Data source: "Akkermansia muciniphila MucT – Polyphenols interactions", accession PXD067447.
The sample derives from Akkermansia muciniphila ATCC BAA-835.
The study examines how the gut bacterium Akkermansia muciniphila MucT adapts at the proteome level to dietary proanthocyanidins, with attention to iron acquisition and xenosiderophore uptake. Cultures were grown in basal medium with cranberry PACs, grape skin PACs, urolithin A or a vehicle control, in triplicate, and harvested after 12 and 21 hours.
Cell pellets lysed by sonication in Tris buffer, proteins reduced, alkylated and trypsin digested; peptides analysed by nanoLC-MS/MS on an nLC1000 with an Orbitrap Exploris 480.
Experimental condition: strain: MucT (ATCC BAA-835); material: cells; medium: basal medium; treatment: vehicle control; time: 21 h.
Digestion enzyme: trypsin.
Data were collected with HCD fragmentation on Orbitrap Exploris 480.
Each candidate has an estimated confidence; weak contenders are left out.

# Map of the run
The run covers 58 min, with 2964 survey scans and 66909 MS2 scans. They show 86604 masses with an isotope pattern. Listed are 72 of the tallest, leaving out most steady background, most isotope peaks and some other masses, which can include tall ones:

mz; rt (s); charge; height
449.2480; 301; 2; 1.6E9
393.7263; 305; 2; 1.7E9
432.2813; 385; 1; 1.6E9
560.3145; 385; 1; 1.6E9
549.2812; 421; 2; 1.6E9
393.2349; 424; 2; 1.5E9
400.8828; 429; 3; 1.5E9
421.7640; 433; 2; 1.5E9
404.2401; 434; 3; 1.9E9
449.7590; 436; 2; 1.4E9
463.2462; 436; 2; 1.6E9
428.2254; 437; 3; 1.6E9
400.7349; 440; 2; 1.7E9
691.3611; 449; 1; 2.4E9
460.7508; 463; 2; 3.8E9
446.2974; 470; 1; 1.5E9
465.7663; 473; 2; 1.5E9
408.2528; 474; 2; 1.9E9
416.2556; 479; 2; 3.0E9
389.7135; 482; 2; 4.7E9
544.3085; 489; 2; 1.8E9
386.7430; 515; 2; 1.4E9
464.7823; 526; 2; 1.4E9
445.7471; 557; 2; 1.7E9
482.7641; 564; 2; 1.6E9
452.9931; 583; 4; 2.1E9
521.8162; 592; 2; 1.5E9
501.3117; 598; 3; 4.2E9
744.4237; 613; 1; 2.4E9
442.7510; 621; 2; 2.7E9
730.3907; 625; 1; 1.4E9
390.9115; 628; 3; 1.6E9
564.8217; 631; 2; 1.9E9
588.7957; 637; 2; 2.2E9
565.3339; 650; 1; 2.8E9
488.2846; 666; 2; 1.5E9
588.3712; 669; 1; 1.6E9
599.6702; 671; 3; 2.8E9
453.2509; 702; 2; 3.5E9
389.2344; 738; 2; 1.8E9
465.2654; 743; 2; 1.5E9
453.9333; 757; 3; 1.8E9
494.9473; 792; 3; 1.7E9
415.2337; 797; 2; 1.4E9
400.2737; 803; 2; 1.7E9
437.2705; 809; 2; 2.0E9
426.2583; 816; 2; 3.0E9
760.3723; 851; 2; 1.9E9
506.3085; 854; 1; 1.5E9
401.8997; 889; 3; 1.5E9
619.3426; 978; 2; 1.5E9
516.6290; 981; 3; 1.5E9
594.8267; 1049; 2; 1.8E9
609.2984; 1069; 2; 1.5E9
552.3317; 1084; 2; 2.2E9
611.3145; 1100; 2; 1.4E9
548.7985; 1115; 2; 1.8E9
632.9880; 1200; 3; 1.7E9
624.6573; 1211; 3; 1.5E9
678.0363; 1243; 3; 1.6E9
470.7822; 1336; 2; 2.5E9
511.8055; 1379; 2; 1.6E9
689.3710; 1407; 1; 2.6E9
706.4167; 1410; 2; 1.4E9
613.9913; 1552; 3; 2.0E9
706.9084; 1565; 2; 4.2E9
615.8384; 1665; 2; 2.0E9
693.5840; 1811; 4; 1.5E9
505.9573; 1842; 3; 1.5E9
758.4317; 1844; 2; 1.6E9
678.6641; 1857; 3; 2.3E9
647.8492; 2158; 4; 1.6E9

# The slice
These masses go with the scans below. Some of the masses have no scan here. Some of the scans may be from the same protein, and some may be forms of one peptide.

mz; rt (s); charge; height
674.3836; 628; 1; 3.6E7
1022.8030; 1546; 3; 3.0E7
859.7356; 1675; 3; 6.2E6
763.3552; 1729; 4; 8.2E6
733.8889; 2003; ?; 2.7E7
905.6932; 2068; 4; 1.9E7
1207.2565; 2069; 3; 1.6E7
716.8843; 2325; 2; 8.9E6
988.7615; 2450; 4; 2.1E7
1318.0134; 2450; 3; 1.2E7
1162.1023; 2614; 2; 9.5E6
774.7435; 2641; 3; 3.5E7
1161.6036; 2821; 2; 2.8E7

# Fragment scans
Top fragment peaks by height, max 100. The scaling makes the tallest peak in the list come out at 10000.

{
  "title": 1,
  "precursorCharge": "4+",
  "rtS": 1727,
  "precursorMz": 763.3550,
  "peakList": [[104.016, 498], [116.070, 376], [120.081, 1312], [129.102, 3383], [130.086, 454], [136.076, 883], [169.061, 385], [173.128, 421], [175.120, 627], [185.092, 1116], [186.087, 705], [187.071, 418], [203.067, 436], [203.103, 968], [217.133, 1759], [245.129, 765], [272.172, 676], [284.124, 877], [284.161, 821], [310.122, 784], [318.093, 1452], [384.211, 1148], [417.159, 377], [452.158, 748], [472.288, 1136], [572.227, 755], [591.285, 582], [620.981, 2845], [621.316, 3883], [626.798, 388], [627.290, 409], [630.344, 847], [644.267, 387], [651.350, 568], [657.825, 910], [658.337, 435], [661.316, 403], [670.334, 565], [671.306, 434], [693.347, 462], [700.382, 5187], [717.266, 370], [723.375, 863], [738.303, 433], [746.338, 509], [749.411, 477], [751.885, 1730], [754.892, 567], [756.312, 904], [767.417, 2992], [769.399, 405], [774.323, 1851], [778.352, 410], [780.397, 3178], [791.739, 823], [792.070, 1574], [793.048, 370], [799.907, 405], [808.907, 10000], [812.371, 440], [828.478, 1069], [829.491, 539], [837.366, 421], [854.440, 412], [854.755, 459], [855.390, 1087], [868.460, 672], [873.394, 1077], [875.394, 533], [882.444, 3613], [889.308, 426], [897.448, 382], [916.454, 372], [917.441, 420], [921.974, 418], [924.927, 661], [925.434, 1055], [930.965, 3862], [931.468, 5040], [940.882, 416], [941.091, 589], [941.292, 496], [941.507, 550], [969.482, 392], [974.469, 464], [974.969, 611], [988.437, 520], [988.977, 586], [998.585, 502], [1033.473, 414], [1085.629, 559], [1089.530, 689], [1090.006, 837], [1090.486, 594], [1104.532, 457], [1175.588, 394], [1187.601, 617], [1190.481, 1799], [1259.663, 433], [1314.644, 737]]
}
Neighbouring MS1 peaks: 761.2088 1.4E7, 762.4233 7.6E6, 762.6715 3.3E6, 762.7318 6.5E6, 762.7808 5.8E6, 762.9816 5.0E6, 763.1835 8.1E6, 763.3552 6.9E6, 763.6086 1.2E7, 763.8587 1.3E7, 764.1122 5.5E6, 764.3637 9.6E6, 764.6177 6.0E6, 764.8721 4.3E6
Leading candidate: TTVGDGGGEVSDDPFGGGGESSSGLKPMPSIR (prob. 0.99)
Protein: Type II and III secretion system protein (Amuc_1098, B2UR39)
Interpreted peaks: 120.081 [imm(F)]; 169.061 [int(GE-H2O)]; 175.120 [y1+]; 185.092 [b2-H2O+]; 187.071 [int(GE)]; 203.067 [int(SD)]; 203.103 [b2+]; 217.133 [int(PF-CO)]; 245.129 [int(PF)]; 284.161 [b3-H2O+]; 318.093 [int(SDD)]; 417.159 [int(VSDD)]; 472.288 [y4+]; 620.981 [y19+++]; 621.316 [y19+++ 13C]; 630.344 [y12++]; 700.382 [y6+]; 723.375 [y14++]; 751.885 [y15++]; 756.312 [b9-H2O+]; 774.323 [b9+]; 780.397 [y16++]; 799.907 [y17-H2O++]; 808.907 [y17++]; 828.478 [y7+]; 855.390 [b10-H2O+]; 873.394 [b10+]; 882.444 [y18++]; 921.974 [y19-H2O++]; 930.965 [y19++]; 931.468 [y19++ 13C]; 998.585 [y9+]; 1190.481 [b13+]

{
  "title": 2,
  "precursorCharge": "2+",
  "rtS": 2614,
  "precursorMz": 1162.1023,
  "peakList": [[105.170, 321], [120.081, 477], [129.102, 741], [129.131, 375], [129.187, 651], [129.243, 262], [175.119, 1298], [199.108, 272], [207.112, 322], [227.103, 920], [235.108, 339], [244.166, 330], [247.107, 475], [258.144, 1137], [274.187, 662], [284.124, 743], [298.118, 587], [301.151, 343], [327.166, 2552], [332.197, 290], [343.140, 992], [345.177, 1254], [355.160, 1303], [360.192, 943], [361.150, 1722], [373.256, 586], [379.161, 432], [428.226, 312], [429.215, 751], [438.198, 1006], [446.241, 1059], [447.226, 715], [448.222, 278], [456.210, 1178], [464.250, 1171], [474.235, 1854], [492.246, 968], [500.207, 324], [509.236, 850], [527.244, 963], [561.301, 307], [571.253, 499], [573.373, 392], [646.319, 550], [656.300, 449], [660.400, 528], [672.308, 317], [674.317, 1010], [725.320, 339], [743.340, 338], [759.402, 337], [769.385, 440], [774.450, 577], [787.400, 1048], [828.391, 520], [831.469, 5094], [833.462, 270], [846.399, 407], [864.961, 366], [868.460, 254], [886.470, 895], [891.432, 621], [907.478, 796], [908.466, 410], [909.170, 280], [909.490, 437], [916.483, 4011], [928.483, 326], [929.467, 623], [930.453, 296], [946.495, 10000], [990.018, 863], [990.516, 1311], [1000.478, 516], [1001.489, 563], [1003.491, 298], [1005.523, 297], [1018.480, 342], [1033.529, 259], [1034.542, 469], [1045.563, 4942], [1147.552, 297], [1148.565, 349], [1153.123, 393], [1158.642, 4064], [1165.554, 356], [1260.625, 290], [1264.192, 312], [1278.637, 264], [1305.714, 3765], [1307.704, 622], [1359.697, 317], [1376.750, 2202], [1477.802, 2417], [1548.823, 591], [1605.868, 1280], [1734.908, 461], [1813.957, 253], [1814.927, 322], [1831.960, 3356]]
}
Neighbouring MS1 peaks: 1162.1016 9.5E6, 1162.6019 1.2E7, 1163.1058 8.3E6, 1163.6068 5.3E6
Leading candidate: SGISFPEGATAFLVN[Deamidated]GNSSLVVR (prob. 0.99)
Protein: Type II and III secretion system protein (Amuc_1098, B2UR39)
Interpreted peaks: 120.081 [imm(F)]; 175.119 [y1+]; 199.108 [int(PE-CO)]; 207.112 [int(SF-CO)]; 227.103 [int(PE)]; 235.108 [int(SF)]; 258.144 [b3+]; 274.187 [y2+]; 284.124 [int(PEG)]; 301.151 [int(GATA)]; 327.166 [b4-H2O+]; 332.197 [int(AFL)]; 345.177 [b4+]; 355.160 [int(PEGA)]; 373.256 [y3+]; 456.210 [int(PEGAT)]; 464.250 [a5+]; 474.235 [b5-H2O+]; 492.246 [b5+]; 527.244 [int(PEGATA)]; 573.373 [y5+]; 660.400 [y6+]; 774.450 [y7+]; 828.391 [b9-H2O+]; 831.469 [y8+]; 846.399 [b9+]; 907.478 [y18-H2O++]; 916.483 [y18++]; 928.483 [y9-H2O+]; 929.467 [y9-NH3+]; 946.495 [y9+]; 990.018 [y19++]; 990.516 [y19++ 13C]; 1000.478 [b11-H2O+]; 1001.489 [b11-H2O+ 13C]; 1018.480 [b11+]; 1033.529 [y20++]; 1045.563 [y10+]; 1147.552 [b12-H2O+]; 1148.565 [b12-H2O+ 13C]; 1158.642 [y11+]; 1165.554 [b12+]; 1260.625 [b13-H2O+]; 1278.637 [b13+]; 1305.714 [y12+]; 1359.697 [b14-H2O+]; 1376.750 [y13+]; 1477.802 [y14+]; 1548.823 [y15+]; 1605.868 [y16+]; 1734.908 [y17+]; 1813.957 [y18-H2O+]; 1814.927 [y18-NH3+]; 1831.960 [y18+]

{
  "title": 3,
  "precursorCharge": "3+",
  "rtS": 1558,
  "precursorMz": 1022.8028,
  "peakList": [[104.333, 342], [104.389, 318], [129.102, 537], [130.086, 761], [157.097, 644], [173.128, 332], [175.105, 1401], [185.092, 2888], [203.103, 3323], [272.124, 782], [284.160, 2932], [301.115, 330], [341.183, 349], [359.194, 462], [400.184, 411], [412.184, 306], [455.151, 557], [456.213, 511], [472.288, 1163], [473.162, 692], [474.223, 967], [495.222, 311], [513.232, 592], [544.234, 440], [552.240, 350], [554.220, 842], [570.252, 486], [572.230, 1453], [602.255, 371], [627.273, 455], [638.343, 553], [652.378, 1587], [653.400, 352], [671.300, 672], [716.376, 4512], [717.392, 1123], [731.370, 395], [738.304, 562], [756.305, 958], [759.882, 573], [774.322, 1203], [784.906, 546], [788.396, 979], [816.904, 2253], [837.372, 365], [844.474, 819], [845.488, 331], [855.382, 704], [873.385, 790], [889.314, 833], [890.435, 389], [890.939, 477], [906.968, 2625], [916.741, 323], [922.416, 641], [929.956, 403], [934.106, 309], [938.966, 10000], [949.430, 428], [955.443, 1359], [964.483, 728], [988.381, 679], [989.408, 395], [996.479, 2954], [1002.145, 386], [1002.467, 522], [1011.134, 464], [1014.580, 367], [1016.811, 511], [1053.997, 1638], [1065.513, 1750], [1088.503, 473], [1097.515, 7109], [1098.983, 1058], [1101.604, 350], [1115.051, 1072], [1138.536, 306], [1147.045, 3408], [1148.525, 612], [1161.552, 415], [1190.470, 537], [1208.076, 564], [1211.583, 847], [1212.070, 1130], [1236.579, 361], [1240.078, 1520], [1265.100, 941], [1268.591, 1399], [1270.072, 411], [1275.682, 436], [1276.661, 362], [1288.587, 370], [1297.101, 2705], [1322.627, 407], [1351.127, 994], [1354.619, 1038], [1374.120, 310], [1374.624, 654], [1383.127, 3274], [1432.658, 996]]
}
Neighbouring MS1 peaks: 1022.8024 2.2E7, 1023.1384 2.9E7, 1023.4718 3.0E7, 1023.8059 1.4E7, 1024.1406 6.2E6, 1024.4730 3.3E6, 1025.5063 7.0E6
Against scan 1, the neutral mass is about 16.00 Da heavier. Shared peaks include scan 1's b2+, b9+, b10+, b13+ and y4+. Shifted by that mass, divided by the ion's charge: scan 1's y6+ to 716.376, y7+ to 844.474, y9+ to 1014.580, y12++ to 638.343, y14++ to 731.370.
Leading candidate: TTVGDGGGEVSDDPFGGGGESSSGLKPM[Oxidation]PSIR (prob. 0.99)
Protein: Type II and III secretion system protein (Amuc_1098, B2UR39)
Interpreted peaks: 129.102 [int(VG-CO)]; 157.097 [int(VG)]; 175.105 [a2+]; 185.092 [b2-H2O+]; 203.103 [b2+]; 272.124 [int(VGD)]; 284.160 [b3-H2O+]; 301.115 [int(GGGE)]; 341.183 [b4-H2O+]; 359.194 [b4+]; 456.213 [b5-H2O+]; 472.288 [y4+]; 474.223 [b5+]; 513.232 [b6-H2O+]; 570.252 [b7-H2O+]; 627.273 [b8-H2O+]; 638.343 [y12++]; 652.378 [y6-CH4SO+]; 716.376 [y6+]; 731.370 [y14++]; 756.305 [b9-H2O+]; 759.882 [y15++]; 774.322 [b9+]; 784.906 [y17-CH4SO++]; 788.396 [y16++]; 816.904 [y17++]; 844.474 [y7+]; 855.382 [b10-H2O+]; 873.385 [b10+]; 890.435 [y18++]; 890.939 [y18++ 13C]; 906.968 [y19-CH4SO++]; 922.416 [y29+++]; 929.956 [y19-H2O++]; 938.966 [y19++]; 955.443 [y30+++]; 964.483 [y20-CH4SO++]; 996.479 [y20++]; 1014.580 [y9+]; 1016.811 [p-H2O+++]; 1053.997 [y21++]; 1065.513 [y22-CH4SO++]; 1088.503 [y22-H2O++]; 1097.515 [y22++]; 1101.604 [y10+]; 1115.051 [y23-CH4SO++]; 1138.536 [y23-NH3++]; 1147.045 [y23++]; 1190.470 [b13+]; 1208.076 [y25-CH4SO++]; 1211.583 [y24++]; 1240.078 [y25++]; 1265.100 [y27-CH4SO++]; 1268.591 [y26++]; 1275.682 [y12+]; 1288.587 [y27-NH3++]; 1297.101 [y27++]; 1351.127 [y29-CH4SO++]; 1354.619 [y28++]; 1374.120 [y29-H2O++]; 1374.624 [y29-NH3++]; 1383.127 [y29++]; 1432.658 [y30++]

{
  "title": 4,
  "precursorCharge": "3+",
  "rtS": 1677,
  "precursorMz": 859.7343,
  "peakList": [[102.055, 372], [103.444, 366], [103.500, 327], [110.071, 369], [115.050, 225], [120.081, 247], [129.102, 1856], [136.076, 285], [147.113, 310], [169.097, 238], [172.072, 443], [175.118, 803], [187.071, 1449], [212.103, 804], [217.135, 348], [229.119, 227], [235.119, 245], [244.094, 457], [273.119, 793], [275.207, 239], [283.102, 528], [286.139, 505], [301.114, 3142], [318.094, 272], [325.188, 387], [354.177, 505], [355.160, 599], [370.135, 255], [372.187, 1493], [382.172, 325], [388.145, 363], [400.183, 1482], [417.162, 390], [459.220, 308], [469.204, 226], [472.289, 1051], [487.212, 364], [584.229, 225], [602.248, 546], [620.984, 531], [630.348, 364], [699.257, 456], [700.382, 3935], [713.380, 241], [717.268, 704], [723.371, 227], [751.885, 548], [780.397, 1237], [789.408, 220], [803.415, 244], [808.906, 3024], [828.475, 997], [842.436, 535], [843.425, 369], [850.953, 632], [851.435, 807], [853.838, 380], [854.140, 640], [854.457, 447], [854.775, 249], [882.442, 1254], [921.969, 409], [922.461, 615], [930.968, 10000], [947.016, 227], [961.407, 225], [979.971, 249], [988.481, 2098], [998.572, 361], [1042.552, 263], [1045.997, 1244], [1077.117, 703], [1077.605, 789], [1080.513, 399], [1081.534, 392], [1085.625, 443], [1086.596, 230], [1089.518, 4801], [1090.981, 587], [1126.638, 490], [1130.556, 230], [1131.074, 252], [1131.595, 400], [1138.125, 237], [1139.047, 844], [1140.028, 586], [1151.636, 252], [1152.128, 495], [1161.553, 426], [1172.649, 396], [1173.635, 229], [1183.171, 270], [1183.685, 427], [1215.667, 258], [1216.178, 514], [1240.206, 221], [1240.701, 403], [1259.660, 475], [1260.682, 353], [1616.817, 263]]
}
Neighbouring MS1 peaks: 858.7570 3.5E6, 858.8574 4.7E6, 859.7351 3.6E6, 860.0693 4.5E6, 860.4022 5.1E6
Relative to scan 1, this peptide measures about 473.21 Da lighter. Recurring here: scan 1's y9+, y12++, y14++, y15++, y16++, y17++, y18++ and y19++. Shifted by that mass: scan 1's b9+ to 301.114 (b4+ here), b10+ to 400.183 (b5+ here), b13+ to 717.268 (b8+ here).
Leading candidate: GGGEVSDDPFGGGGESSSGLKPMPSIR (prob. 0.99)
Protein: Type II and III secretion system protein (Amuc_1098, B2UR39)
Interpreted peaks: 102.055 [imm(E)]; 115.050 [b2+]; 120.081 [imm(F)]; 172.072 [b3+]; 175.118 [y1+]; 187.071 [int(GE)]; 229.119 [int(EV)]; 244.094 [int(GGE)]; 273.119 [a4+]; 283.102 [b4-H2O+]; 286.139 [int(GEV)]; 301.114 [b4+]; 318.094 [int(SDD)]; 372.187 [a5+]; 382.172 [b5-H2O+]; 400.183 [b5+]; 417.162 [int(VSDD)]; 459.220 [a6+]; 469.204 [b6-H2O+]; 472.289 [y4+]; 487.212 [b6+]; 584.229 [b7-H2O+]; 602.248 [b7+]; 630.348 [y12++]; 699.257 [b8-H2O+]; 700.382 [y6+]; 717.268 [b8+]; 723.371 [y14++]; 751.885 [y15++]; 780.397 [y16++]; 808.906 [y17++]; 828.475 [y7+]; 882.442 [y18++]; 921.969 [y19-H2O++]; 922.461 [y19-NH3++]; 930.968 [y19++]; 979.971 [y20-NH3++]; 988.481 [y20++]; 998.572 [y9+]; 1045.997 [y21++]; 1080.513 [y22-H2O++]; 1085.625 [y10+]; 1089.518 [y22++]; 1139.047 [y23++]; 1172.649 [y11+]; 1616.817 [y17+]

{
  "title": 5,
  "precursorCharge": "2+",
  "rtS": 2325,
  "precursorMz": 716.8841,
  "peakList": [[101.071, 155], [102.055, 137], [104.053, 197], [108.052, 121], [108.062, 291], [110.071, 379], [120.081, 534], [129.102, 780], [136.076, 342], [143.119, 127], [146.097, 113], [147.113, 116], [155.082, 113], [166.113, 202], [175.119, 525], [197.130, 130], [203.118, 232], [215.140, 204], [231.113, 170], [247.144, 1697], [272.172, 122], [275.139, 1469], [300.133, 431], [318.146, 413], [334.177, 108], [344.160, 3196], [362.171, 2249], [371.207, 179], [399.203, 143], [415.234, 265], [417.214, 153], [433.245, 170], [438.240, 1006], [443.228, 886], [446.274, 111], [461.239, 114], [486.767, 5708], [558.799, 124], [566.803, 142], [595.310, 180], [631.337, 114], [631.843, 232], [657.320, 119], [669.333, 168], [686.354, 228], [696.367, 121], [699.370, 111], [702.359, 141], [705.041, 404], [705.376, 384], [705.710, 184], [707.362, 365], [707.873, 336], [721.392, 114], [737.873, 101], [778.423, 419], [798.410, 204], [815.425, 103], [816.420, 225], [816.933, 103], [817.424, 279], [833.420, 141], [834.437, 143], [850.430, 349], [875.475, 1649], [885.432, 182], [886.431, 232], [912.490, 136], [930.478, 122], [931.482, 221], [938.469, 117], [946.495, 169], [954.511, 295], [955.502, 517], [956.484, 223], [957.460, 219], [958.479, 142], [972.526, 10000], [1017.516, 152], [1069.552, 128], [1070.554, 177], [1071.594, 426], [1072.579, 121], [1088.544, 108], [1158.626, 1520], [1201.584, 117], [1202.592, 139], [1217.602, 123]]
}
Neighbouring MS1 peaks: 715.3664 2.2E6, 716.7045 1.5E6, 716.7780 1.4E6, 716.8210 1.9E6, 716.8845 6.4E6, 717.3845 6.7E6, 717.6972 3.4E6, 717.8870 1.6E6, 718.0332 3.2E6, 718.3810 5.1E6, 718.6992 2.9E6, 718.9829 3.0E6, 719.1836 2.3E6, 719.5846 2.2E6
Leading candidate: [Delta:H(2)C(2)]-TFSVPPGFQSALR (prob. 0.75)
Protein: Type II and III secretion system protein (Amuc_1098, B2UR39), if the peptide is right
Interpreted peaks: 101.071 [imm(Q)]; 120.081 [imm(F)]; 155.082 [int(PG)]; 175.119 [y1+]; 197.130 [int(VP)]; 247.144 [a2+]; 275.139 [b2+]; 334.177 [a3+]; 344.160 [b3-H2O+]; 362.171 [b3+]; 399.203 [int(PPGF)]; 433.245 [a4+]; 438.240 [y8++]; 443.228 [b4-H2O+]; 446.274 [y4+]; 461.239 [b4+]; 486.767 [y9++]; 707.873 [p-H2O++]; 721.392 [y6+]; 778.423 [y7+]; 875.475 [y8+]; 954.511 [y9-H2O+]; 955.502 [y9-NH3+]; 972.526 [y9+]; 1071.594 [y10+]; 1158.626 [y11+]

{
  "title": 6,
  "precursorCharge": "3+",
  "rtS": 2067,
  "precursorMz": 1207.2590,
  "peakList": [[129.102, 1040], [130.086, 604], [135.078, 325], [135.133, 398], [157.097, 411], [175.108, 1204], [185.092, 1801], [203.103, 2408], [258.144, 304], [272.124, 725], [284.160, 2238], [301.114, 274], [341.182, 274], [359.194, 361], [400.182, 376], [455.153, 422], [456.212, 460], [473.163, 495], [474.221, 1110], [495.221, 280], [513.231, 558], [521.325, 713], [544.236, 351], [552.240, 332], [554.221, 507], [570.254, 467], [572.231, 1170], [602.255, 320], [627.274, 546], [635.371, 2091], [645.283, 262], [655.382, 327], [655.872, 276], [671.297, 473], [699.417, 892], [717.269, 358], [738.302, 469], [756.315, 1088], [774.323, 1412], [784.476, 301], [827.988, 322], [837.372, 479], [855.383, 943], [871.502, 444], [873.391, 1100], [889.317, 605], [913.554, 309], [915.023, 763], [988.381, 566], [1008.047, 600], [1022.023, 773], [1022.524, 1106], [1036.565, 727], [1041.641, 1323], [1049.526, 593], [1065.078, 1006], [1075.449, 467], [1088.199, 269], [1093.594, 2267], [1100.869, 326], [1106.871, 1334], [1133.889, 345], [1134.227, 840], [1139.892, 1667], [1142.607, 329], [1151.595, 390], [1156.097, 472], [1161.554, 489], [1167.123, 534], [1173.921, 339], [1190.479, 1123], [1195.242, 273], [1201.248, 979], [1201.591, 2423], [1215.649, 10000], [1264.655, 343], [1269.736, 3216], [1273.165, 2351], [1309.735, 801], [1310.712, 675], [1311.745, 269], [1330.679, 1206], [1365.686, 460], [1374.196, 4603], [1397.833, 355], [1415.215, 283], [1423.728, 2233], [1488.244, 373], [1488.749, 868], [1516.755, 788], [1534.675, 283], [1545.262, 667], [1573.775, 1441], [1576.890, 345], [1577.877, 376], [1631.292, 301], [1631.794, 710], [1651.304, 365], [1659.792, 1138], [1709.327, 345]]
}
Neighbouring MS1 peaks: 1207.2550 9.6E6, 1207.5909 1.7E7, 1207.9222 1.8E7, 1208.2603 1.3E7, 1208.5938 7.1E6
Compared with scan 1, this peptide measures about 569.36 Da heavier. Shared peaks include that scan's b2+, b9+, b10+ and b13+. Shifted by that mass, divided by the ion's charge: scan 1's y4+ to 1041.641 (y9+ here), y6+ to 1269.736 (y11+ here), y7+ to 1397.833 (y12+ here), y12++ to 915.023 (y17++ here), y14++ to 1008.047 (y19++ here).
Leading candidate: TTVGDGGGEVSDDPFGGGGESSSGLKPMPSIRSLLQK (prob. 0.99)
Protein: Type II and III secretion system protein (Amuc_1098, B2UR39)
Interpreted peaks: 129.102 [y1-H2O+]; 130.086 [y1-NH3+]; 157.097 [int(VG)]; 175.108 [a2+]; 185.092 [b2-H2O+]; 203.103 [b2+]; 258.144 [y2-NH3+]; 272.124 [int(VGD)]; 284.160 [b3-H2O+]; 301.114 [int(GGGE)]; 341.182 [b4-H2O+]; 359.194 [b4+]; 456.212 [b5-H2O+]; 474.221 [b5+]; 513.231 [b6-H2O+]; 521.325 [y9++]; 570.254 [b7-H2O+]; 627.274 [b8-H2O+]; 635.371 [y11++]; 645.283 [b8+]; 699.417 [y12++]; 756.315 [b9-H2O+]; 774.323 [b9+]; 784.476 [y14++]; 827.988 [y15++]; 855.383 [b10-H2O+]; 871.502 [y16++]; 873.391 [b10+]; 915.023 [y17++]; 1008.047 [y19++]; 1036.565 [y20++]; 1041.641 [y9+]; 1065.078 [y21++]; 1075.449 [b12+]; 1093.594 [y22++]; 1106.871 [y34+++]; 1139.892 [y35+++]; 1167.123 [y23++]; 1190.479 [b13+]; 1201.248 [p-H2O+++]; 1201.591 [p-NH3+++]; 1215.649 [y24++]; 1264.655 [y25-NH3++]; 1269.736 [y11+]; 1273.165 [y25++]; 1330.679 [y26++]; 1365.686 [y27-NH3++]; 1374.196 [y27++]; 1397.833 [y12+]; 1415.215 [y28-NH3++]; 1423.728 [y28++]; 1488.244 [y29++]; 1488.749 [y29++ 13C]; 1516.755 [y30++]; 1545.262 [y31++]; 1573.775 [y32++]; 1631.292 [y33++]; 1631.794 [y33++ 13C]; 1651.304 [y34-NH3++]; 1659.792 [y34++]; 1709.327 [y35++]

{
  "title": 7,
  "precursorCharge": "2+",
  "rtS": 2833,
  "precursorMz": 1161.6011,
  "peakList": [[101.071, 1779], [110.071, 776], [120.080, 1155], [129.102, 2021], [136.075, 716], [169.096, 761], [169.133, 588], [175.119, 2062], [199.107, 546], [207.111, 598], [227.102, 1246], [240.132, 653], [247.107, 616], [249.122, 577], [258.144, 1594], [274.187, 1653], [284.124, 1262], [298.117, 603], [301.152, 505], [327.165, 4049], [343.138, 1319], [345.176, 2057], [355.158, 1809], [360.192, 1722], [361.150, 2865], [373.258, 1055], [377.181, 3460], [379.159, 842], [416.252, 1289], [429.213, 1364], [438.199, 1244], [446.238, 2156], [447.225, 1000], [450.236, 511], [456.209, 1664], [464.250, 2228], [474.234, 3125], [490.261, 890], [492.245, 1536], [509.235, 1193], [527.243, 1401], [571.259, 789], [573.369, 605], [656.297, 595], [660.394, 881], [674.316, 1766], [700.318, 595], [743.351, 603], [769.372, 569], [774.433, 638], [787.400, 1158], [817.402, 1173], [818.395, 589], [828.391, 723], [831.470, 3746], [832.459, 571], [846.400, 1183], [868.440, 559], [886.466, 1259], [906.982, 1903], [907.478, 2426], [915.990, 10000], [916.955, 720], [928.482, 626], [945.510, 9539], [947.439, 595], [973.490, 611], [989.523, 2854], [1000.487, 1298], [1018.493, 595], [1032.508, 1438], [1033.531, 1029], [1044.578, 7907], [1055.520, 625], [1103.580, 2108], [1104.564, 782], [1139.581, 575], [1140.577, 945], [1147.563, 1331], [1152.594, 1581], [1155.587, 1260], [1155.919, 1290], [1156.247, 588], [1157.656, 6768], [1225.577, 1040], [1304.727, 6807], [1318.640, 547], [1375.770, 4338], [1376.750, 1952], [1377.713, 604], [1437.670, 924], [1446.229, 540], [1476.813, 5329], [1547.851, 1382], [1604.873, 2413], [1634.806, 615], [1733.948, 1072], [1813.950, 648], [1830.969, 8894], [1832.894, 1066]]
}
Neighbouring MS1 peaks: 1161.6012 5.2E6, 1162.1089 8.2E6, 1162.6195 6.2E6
Against scan 2, the neutral mass is about 1.00 Da lighter. Shared peaks include scan 2's b9+, b11+, y1+, y2+, y3+, y5+, y6+ and y8+. Shifted by that mass: that scan's y9+ to 945.510, y10+ to 1044.578, y11+ to 1157.656, y12+ to 1304.727, y13+ to 1375.770.
Leading candidate: SGISFPEGATAFLVNGNSSLVVR (prob. 0.90)
Protein: Type II and III secretion system protein (Amuc_1098, B2UR39)
Interpreted peaks: 120.080 [imm(F)]; 175.119 [y1+]; 199.107 [int(PE-CO)]; 227.102 [int(PE)]; 240.132 [b3-H2O+]; 258.144 [b3+]; 274.187 [y2+]; 284.124 [int(PEG)]; 301.152 [int(GATA)]; 327.165 [b4-H2O+]; 345.176 [b4+]; 373.258 [y3+]; 456.209 [int(PEGAT)]; 464.250 [a5+]; 474.234 [b5-H2O+]; 492.245 [b5+]; 527.243 [int(PEGATA)]; 573.369 [y5+]; 660.394 [y6+]; 828.391 [b9-H2O+]; 831.470 [y8+]; 846.400 [b9+]; 906.982 [y18-H2O++]; 907.478 [y18-NH3++]; 915.990 [y18++]; 928.482 [y9-NH3+]; 945.510 [y9+]; 947.439 [b10+]; 989.523 [y19++]; 1018.493 [b11+]; 1044.578 [y10+]; 1152.594 [p-H2O++]; 1157.656 [y11+]; 1304.727 [y12+]; 1375.770 [y13+]; 1377.713 [b14+]; 1476.813 [y14+]; 1547.851 [y15+]; 1604.873 [y16+]; 1813.950 [y18-NH3+]; 1830.969 [y18+]

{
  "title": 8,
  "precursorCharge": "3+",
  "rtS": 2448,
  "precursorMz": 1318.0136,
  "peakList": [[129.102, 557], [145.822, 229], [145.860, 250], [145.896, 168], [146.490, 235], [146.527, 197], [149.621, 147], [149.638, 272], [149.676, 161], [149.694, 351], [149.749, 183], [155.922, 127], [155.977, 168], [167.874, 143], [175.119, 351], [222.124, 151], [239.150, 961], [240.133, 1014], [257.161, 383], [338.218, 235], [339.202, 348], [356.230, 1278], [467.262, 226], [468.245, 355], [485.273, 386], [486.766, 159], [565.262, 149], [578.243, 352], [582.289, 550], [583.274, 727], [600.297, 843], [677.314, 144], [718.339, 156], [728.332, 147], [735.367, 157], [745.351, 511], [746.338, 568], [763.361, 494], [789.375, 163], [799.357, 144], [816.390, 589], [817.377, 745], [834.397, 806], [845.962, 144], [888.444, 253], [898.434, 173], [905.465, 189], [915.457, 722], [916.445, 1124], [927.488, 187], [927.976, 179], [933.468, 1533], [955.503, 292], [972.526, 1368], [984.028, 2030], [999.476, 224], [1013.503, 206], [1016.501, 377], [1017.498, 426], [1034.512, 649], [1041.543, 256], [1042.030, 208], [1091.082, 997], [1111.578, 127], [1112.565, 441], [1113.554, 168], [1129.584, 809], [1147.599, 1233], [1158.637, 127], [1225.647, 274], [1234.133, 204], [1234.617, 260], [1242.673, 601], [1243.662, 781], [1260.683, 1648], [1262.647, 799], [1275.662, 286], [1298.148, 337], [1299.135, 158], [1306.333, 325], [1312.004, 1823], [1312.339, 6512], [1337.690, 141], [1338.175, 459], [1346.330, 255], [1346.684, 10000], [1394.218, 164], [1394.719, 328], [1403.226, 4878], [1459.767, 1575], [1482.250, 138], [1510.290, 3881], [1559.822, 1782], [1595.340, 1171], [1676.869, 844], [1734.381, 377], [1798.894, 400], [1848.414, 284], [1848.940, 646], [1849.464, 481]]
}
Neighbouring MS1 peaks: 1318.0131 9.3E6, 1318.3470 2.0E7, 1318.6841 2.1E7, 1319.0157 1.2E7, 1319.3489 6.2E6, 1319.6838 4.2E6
Leading candidate: QKVEDYAVTILPAGGNDVDLYQRTFSVPPGFQSALR (prob. 0.99)
Protein: Type II and III secretion system protein (Amuc_1098, B2UR39)
Interpreted peaks: 175.119 [y1+]; 239.150 [b2-H2O+]; 240.133 [b2-NH3+]; 257.161 [b2+]; 338.218 [b3-H2O+]; 339.202 [b3-NH3+]; 356.230 [b3+]; 467.262 [b4-H2O+]; 468.245 [b4-NH3+]; 485.273 [b4+]; 486.766 [y9++]; 582.289 [b5-H2O+]; 583.274 [b5-NH3+]; 600.297 [b5+]; 735.367 [a6+]; 745.351 [b6-H2O+]; 746.338 [b6-NH3+]; 763.361 [b6+]; 816.390 [b7-H2O+]; 817.377 [b7-NH3+]; 834.397 [b7+]; 845.962 [y15++]; 915.457 [b8-H2O+]; 916.445 [b8-NH3+]; 927.488 [y16++]; 933.468 [b8+]; 955.503 [y9-NH3+]; 972.526 [y9+]; 984.028 [y17++]; 1016.501 [b9-H2O+]; 1017.498 [b9-NH3+]; 1034.512 [b9+]; 1041.543 [y18++]; 1091.082 [y19++]; 1129.584 [b10-H2O+]; 1147.599 [b10+]; 1158.637 [y11+]; 1234.133 [y22++]; 1242.673 [b11-H2O+]; 1243.662 [b11-NH3+]; 1260.683 [b11+]; 1262.647 [y23++]; 1298.148 [y24++]; 1312.004 [p-H2O+++]; 1312.339 [p-NH3+++]; 1337.690 [y25-H2O++]; 1338.175 [y25-NH3++]; 1346.684 [y25++]; 1394.218 [y26-H2O++]; 1394.719 [y26-NH3++]; 1403.226 [y26++]; 1459.767 [y27++]; 1482.250 [b27-NH3++]; 1510.290 [y28++]; 1559.822 [y29++]; 1595.340 [y30++]; 1676.869 [y31++]; 1734.381 [y32++]; 1798.894 [y33++]; 1848.414 [y34++]

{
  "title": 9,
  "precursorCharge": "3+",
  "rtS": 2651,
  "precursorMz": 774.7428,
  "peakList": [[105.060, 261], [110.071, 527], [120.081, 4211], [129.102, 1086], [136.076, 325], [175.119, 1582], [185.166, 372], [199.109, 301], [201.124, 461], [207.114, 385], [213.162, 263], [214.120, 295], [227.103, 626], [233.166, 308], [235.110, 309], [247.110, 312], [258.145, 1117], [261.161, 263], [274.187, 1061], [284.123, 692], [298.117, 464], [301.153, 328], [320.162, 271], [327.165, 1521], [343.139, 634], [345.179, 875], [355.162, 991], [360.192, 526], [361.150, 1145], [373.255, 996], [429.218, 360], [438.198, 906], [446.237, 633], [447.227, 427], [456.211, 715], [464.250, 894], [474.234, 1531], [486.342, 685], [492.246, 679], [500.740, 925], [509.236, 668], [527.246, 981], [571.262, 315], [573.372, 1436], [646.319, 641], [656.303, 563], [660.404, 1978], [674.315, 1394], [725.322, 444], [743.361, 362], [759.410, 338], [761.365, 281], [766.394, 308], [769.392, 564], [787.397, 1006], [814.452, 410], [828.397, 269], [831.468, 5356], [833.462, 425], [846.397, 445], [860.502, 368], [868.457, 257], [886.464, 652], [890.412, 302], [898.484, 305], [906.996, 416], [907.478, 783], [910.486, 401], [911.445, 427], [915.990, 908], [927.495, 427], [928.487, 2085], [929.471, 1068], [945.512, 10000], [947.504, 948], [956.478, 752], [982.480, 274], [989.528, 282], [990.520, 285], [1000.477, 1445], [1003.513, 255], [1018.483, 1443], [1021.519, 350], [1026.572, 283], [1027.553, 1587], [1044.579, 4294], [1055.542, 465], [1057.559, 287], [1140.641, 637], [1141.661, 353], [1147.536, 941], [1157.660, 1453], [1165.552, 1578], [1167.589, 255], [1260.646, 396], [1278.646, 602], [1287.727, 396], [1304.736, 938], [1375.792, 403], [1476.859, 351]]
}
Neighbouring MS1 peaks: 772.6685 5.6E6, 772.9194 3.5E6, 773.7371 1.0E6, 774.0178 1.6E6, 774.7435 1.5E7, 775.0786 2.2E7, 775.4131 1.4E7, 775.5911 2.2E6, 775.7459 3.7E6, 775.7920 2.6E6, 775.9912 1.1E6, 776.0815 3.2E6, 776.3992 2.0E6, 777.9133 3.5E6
The same neutral mass as scan 7, in a different charge state, but 3 min earlier. The peaks in common include that scan's y6+, y8+, y9+, y10+, y11+, y12+, y18++ and y19++.
Leading candidate: SGISFPEGATAFLVNGNSSLVVR (prob. 0.99)
Protein: Type II and III secretion system protein (Amuc_1098, B2UR39)
Interpreted peaks: 120.081 [imm(F)]; 175.119 [y1+]; 185.166 [int(LV-CO)]; 199.109 [int(PE-CO)]; 201.124 [int(IS)]; 207.114 [int(SF-CO)]; 213.162 [int(LV)]; 214.120 [int(VN)]; 227.103 [int(PE)]; 233.166 [int(FL-CO)]; 235.110 [int(SF)]; 258.145 [b3+]; 261.161 [int(FL)]; 274.187 [y2+]; 284.123 [int(PEG)]; 301.153 [int(GATA)]; 320.162 [int(TAF)]; 327.165 [b4-H2O+]; 345.179 [b4+]; 355.162 [int(PEGA)]; 373.255 [y3+]; 456.211 [int(PEGAT)]; 464.250 [y9-H2O++]; 474.234 [b5-H2O+]; 486.342 [y4+]; 492.246 [b5+]; 527.246 [int(PEGATA)]; 573.372 [y5+]; 660.404 [y6+]; 831.468 [y8+]; 846.397 [b9+]; 907.478 [y18-NH3++]; 915.990 [y18++]; 927.495 [y9-H2O+]; 928.487 [y9-NH3+]; 945.512 [y9+]; 989.528 [y19++]; 1000.477 [b11-H2O+]; 1018.483 [b11+]; 1026.572 [y10-H2O+]; 1027.553 [y10-NH3+]; 1044.579 [y10+]; 1140.641 [y11-NH3+]; 1147.536 [b12-H2O+]; 1157.660 [y11+]; 1165.552 [b12+]; 1278.646 [b13+]; 1304.736 [y12+]

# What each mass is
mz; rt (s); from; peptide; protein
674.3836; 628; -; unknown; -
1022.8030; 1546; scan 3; TTVGDGGGEVSDDPFGGGGESSSGLKPM[Oxidation]PSIR; Type II and III secretion system protein (B2UR39)
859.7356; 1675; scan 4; GGGEVSDDPFGGGGESSSGLKPMPSIR; Type II and III secretion system protein (B2UR39)
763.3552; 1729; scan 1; TTVGDGGGEVSDDPFGGGGESSSGLKPMPSIR; Type II and III secretion system protein (B2UR39)
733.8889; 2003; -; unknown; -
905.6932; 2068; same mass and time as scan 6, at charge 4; TTVGDGGGEVSDDPFGGGGESSSGLKPMPSIRSLLQK; Type II and III secretion system protein (B2UR39)
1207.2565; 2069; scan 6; TTVGDGGGEVSDDPFGGGGESSSGLKPMPSIRSLLQK; Type II and III secretion system protein (B2UR39)
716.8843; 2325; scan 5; [Delta:H(2)C(2)]-TFSVPPGFQSALR (uncertain); Type II and III secretion system protein (B2UR39), if the peptide is right
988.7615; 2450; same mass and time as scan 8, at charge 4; QKVEDYAVTILPAGGNDVDLYQRTFSVPPGFQSALR; Type II and III secretion system protein (B2UR39)
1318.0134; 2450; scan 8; QKVEDYAVTILPAGGNDVDLYQRTFSVPPGFQSALR; Type II and III secretion system protein (B2UR39)
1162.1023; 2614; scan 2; SGISFPEGATAFLVN[Deamidated]GNSSLVVR; Type II and III secretion system protein (B2UR39)
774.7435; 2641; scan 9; SGISFPEGATAFLVNGNSSLVVR; Type II and III secretion system protein (B2UR39)
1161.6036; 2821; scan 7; SGISFPEGATAFLVNGNSSLVVR; Type II and III secretion system protein (B2UR39)

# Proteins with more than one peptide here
- Scans 1, 2, 3, 4, 6, 7, 8 and 9: 5 peptides of Type II and III secretion system protein (Amuc_1098, B2UR39). These scans cover residues 402-497 of its 907 residues. Scan 5 may belong here too.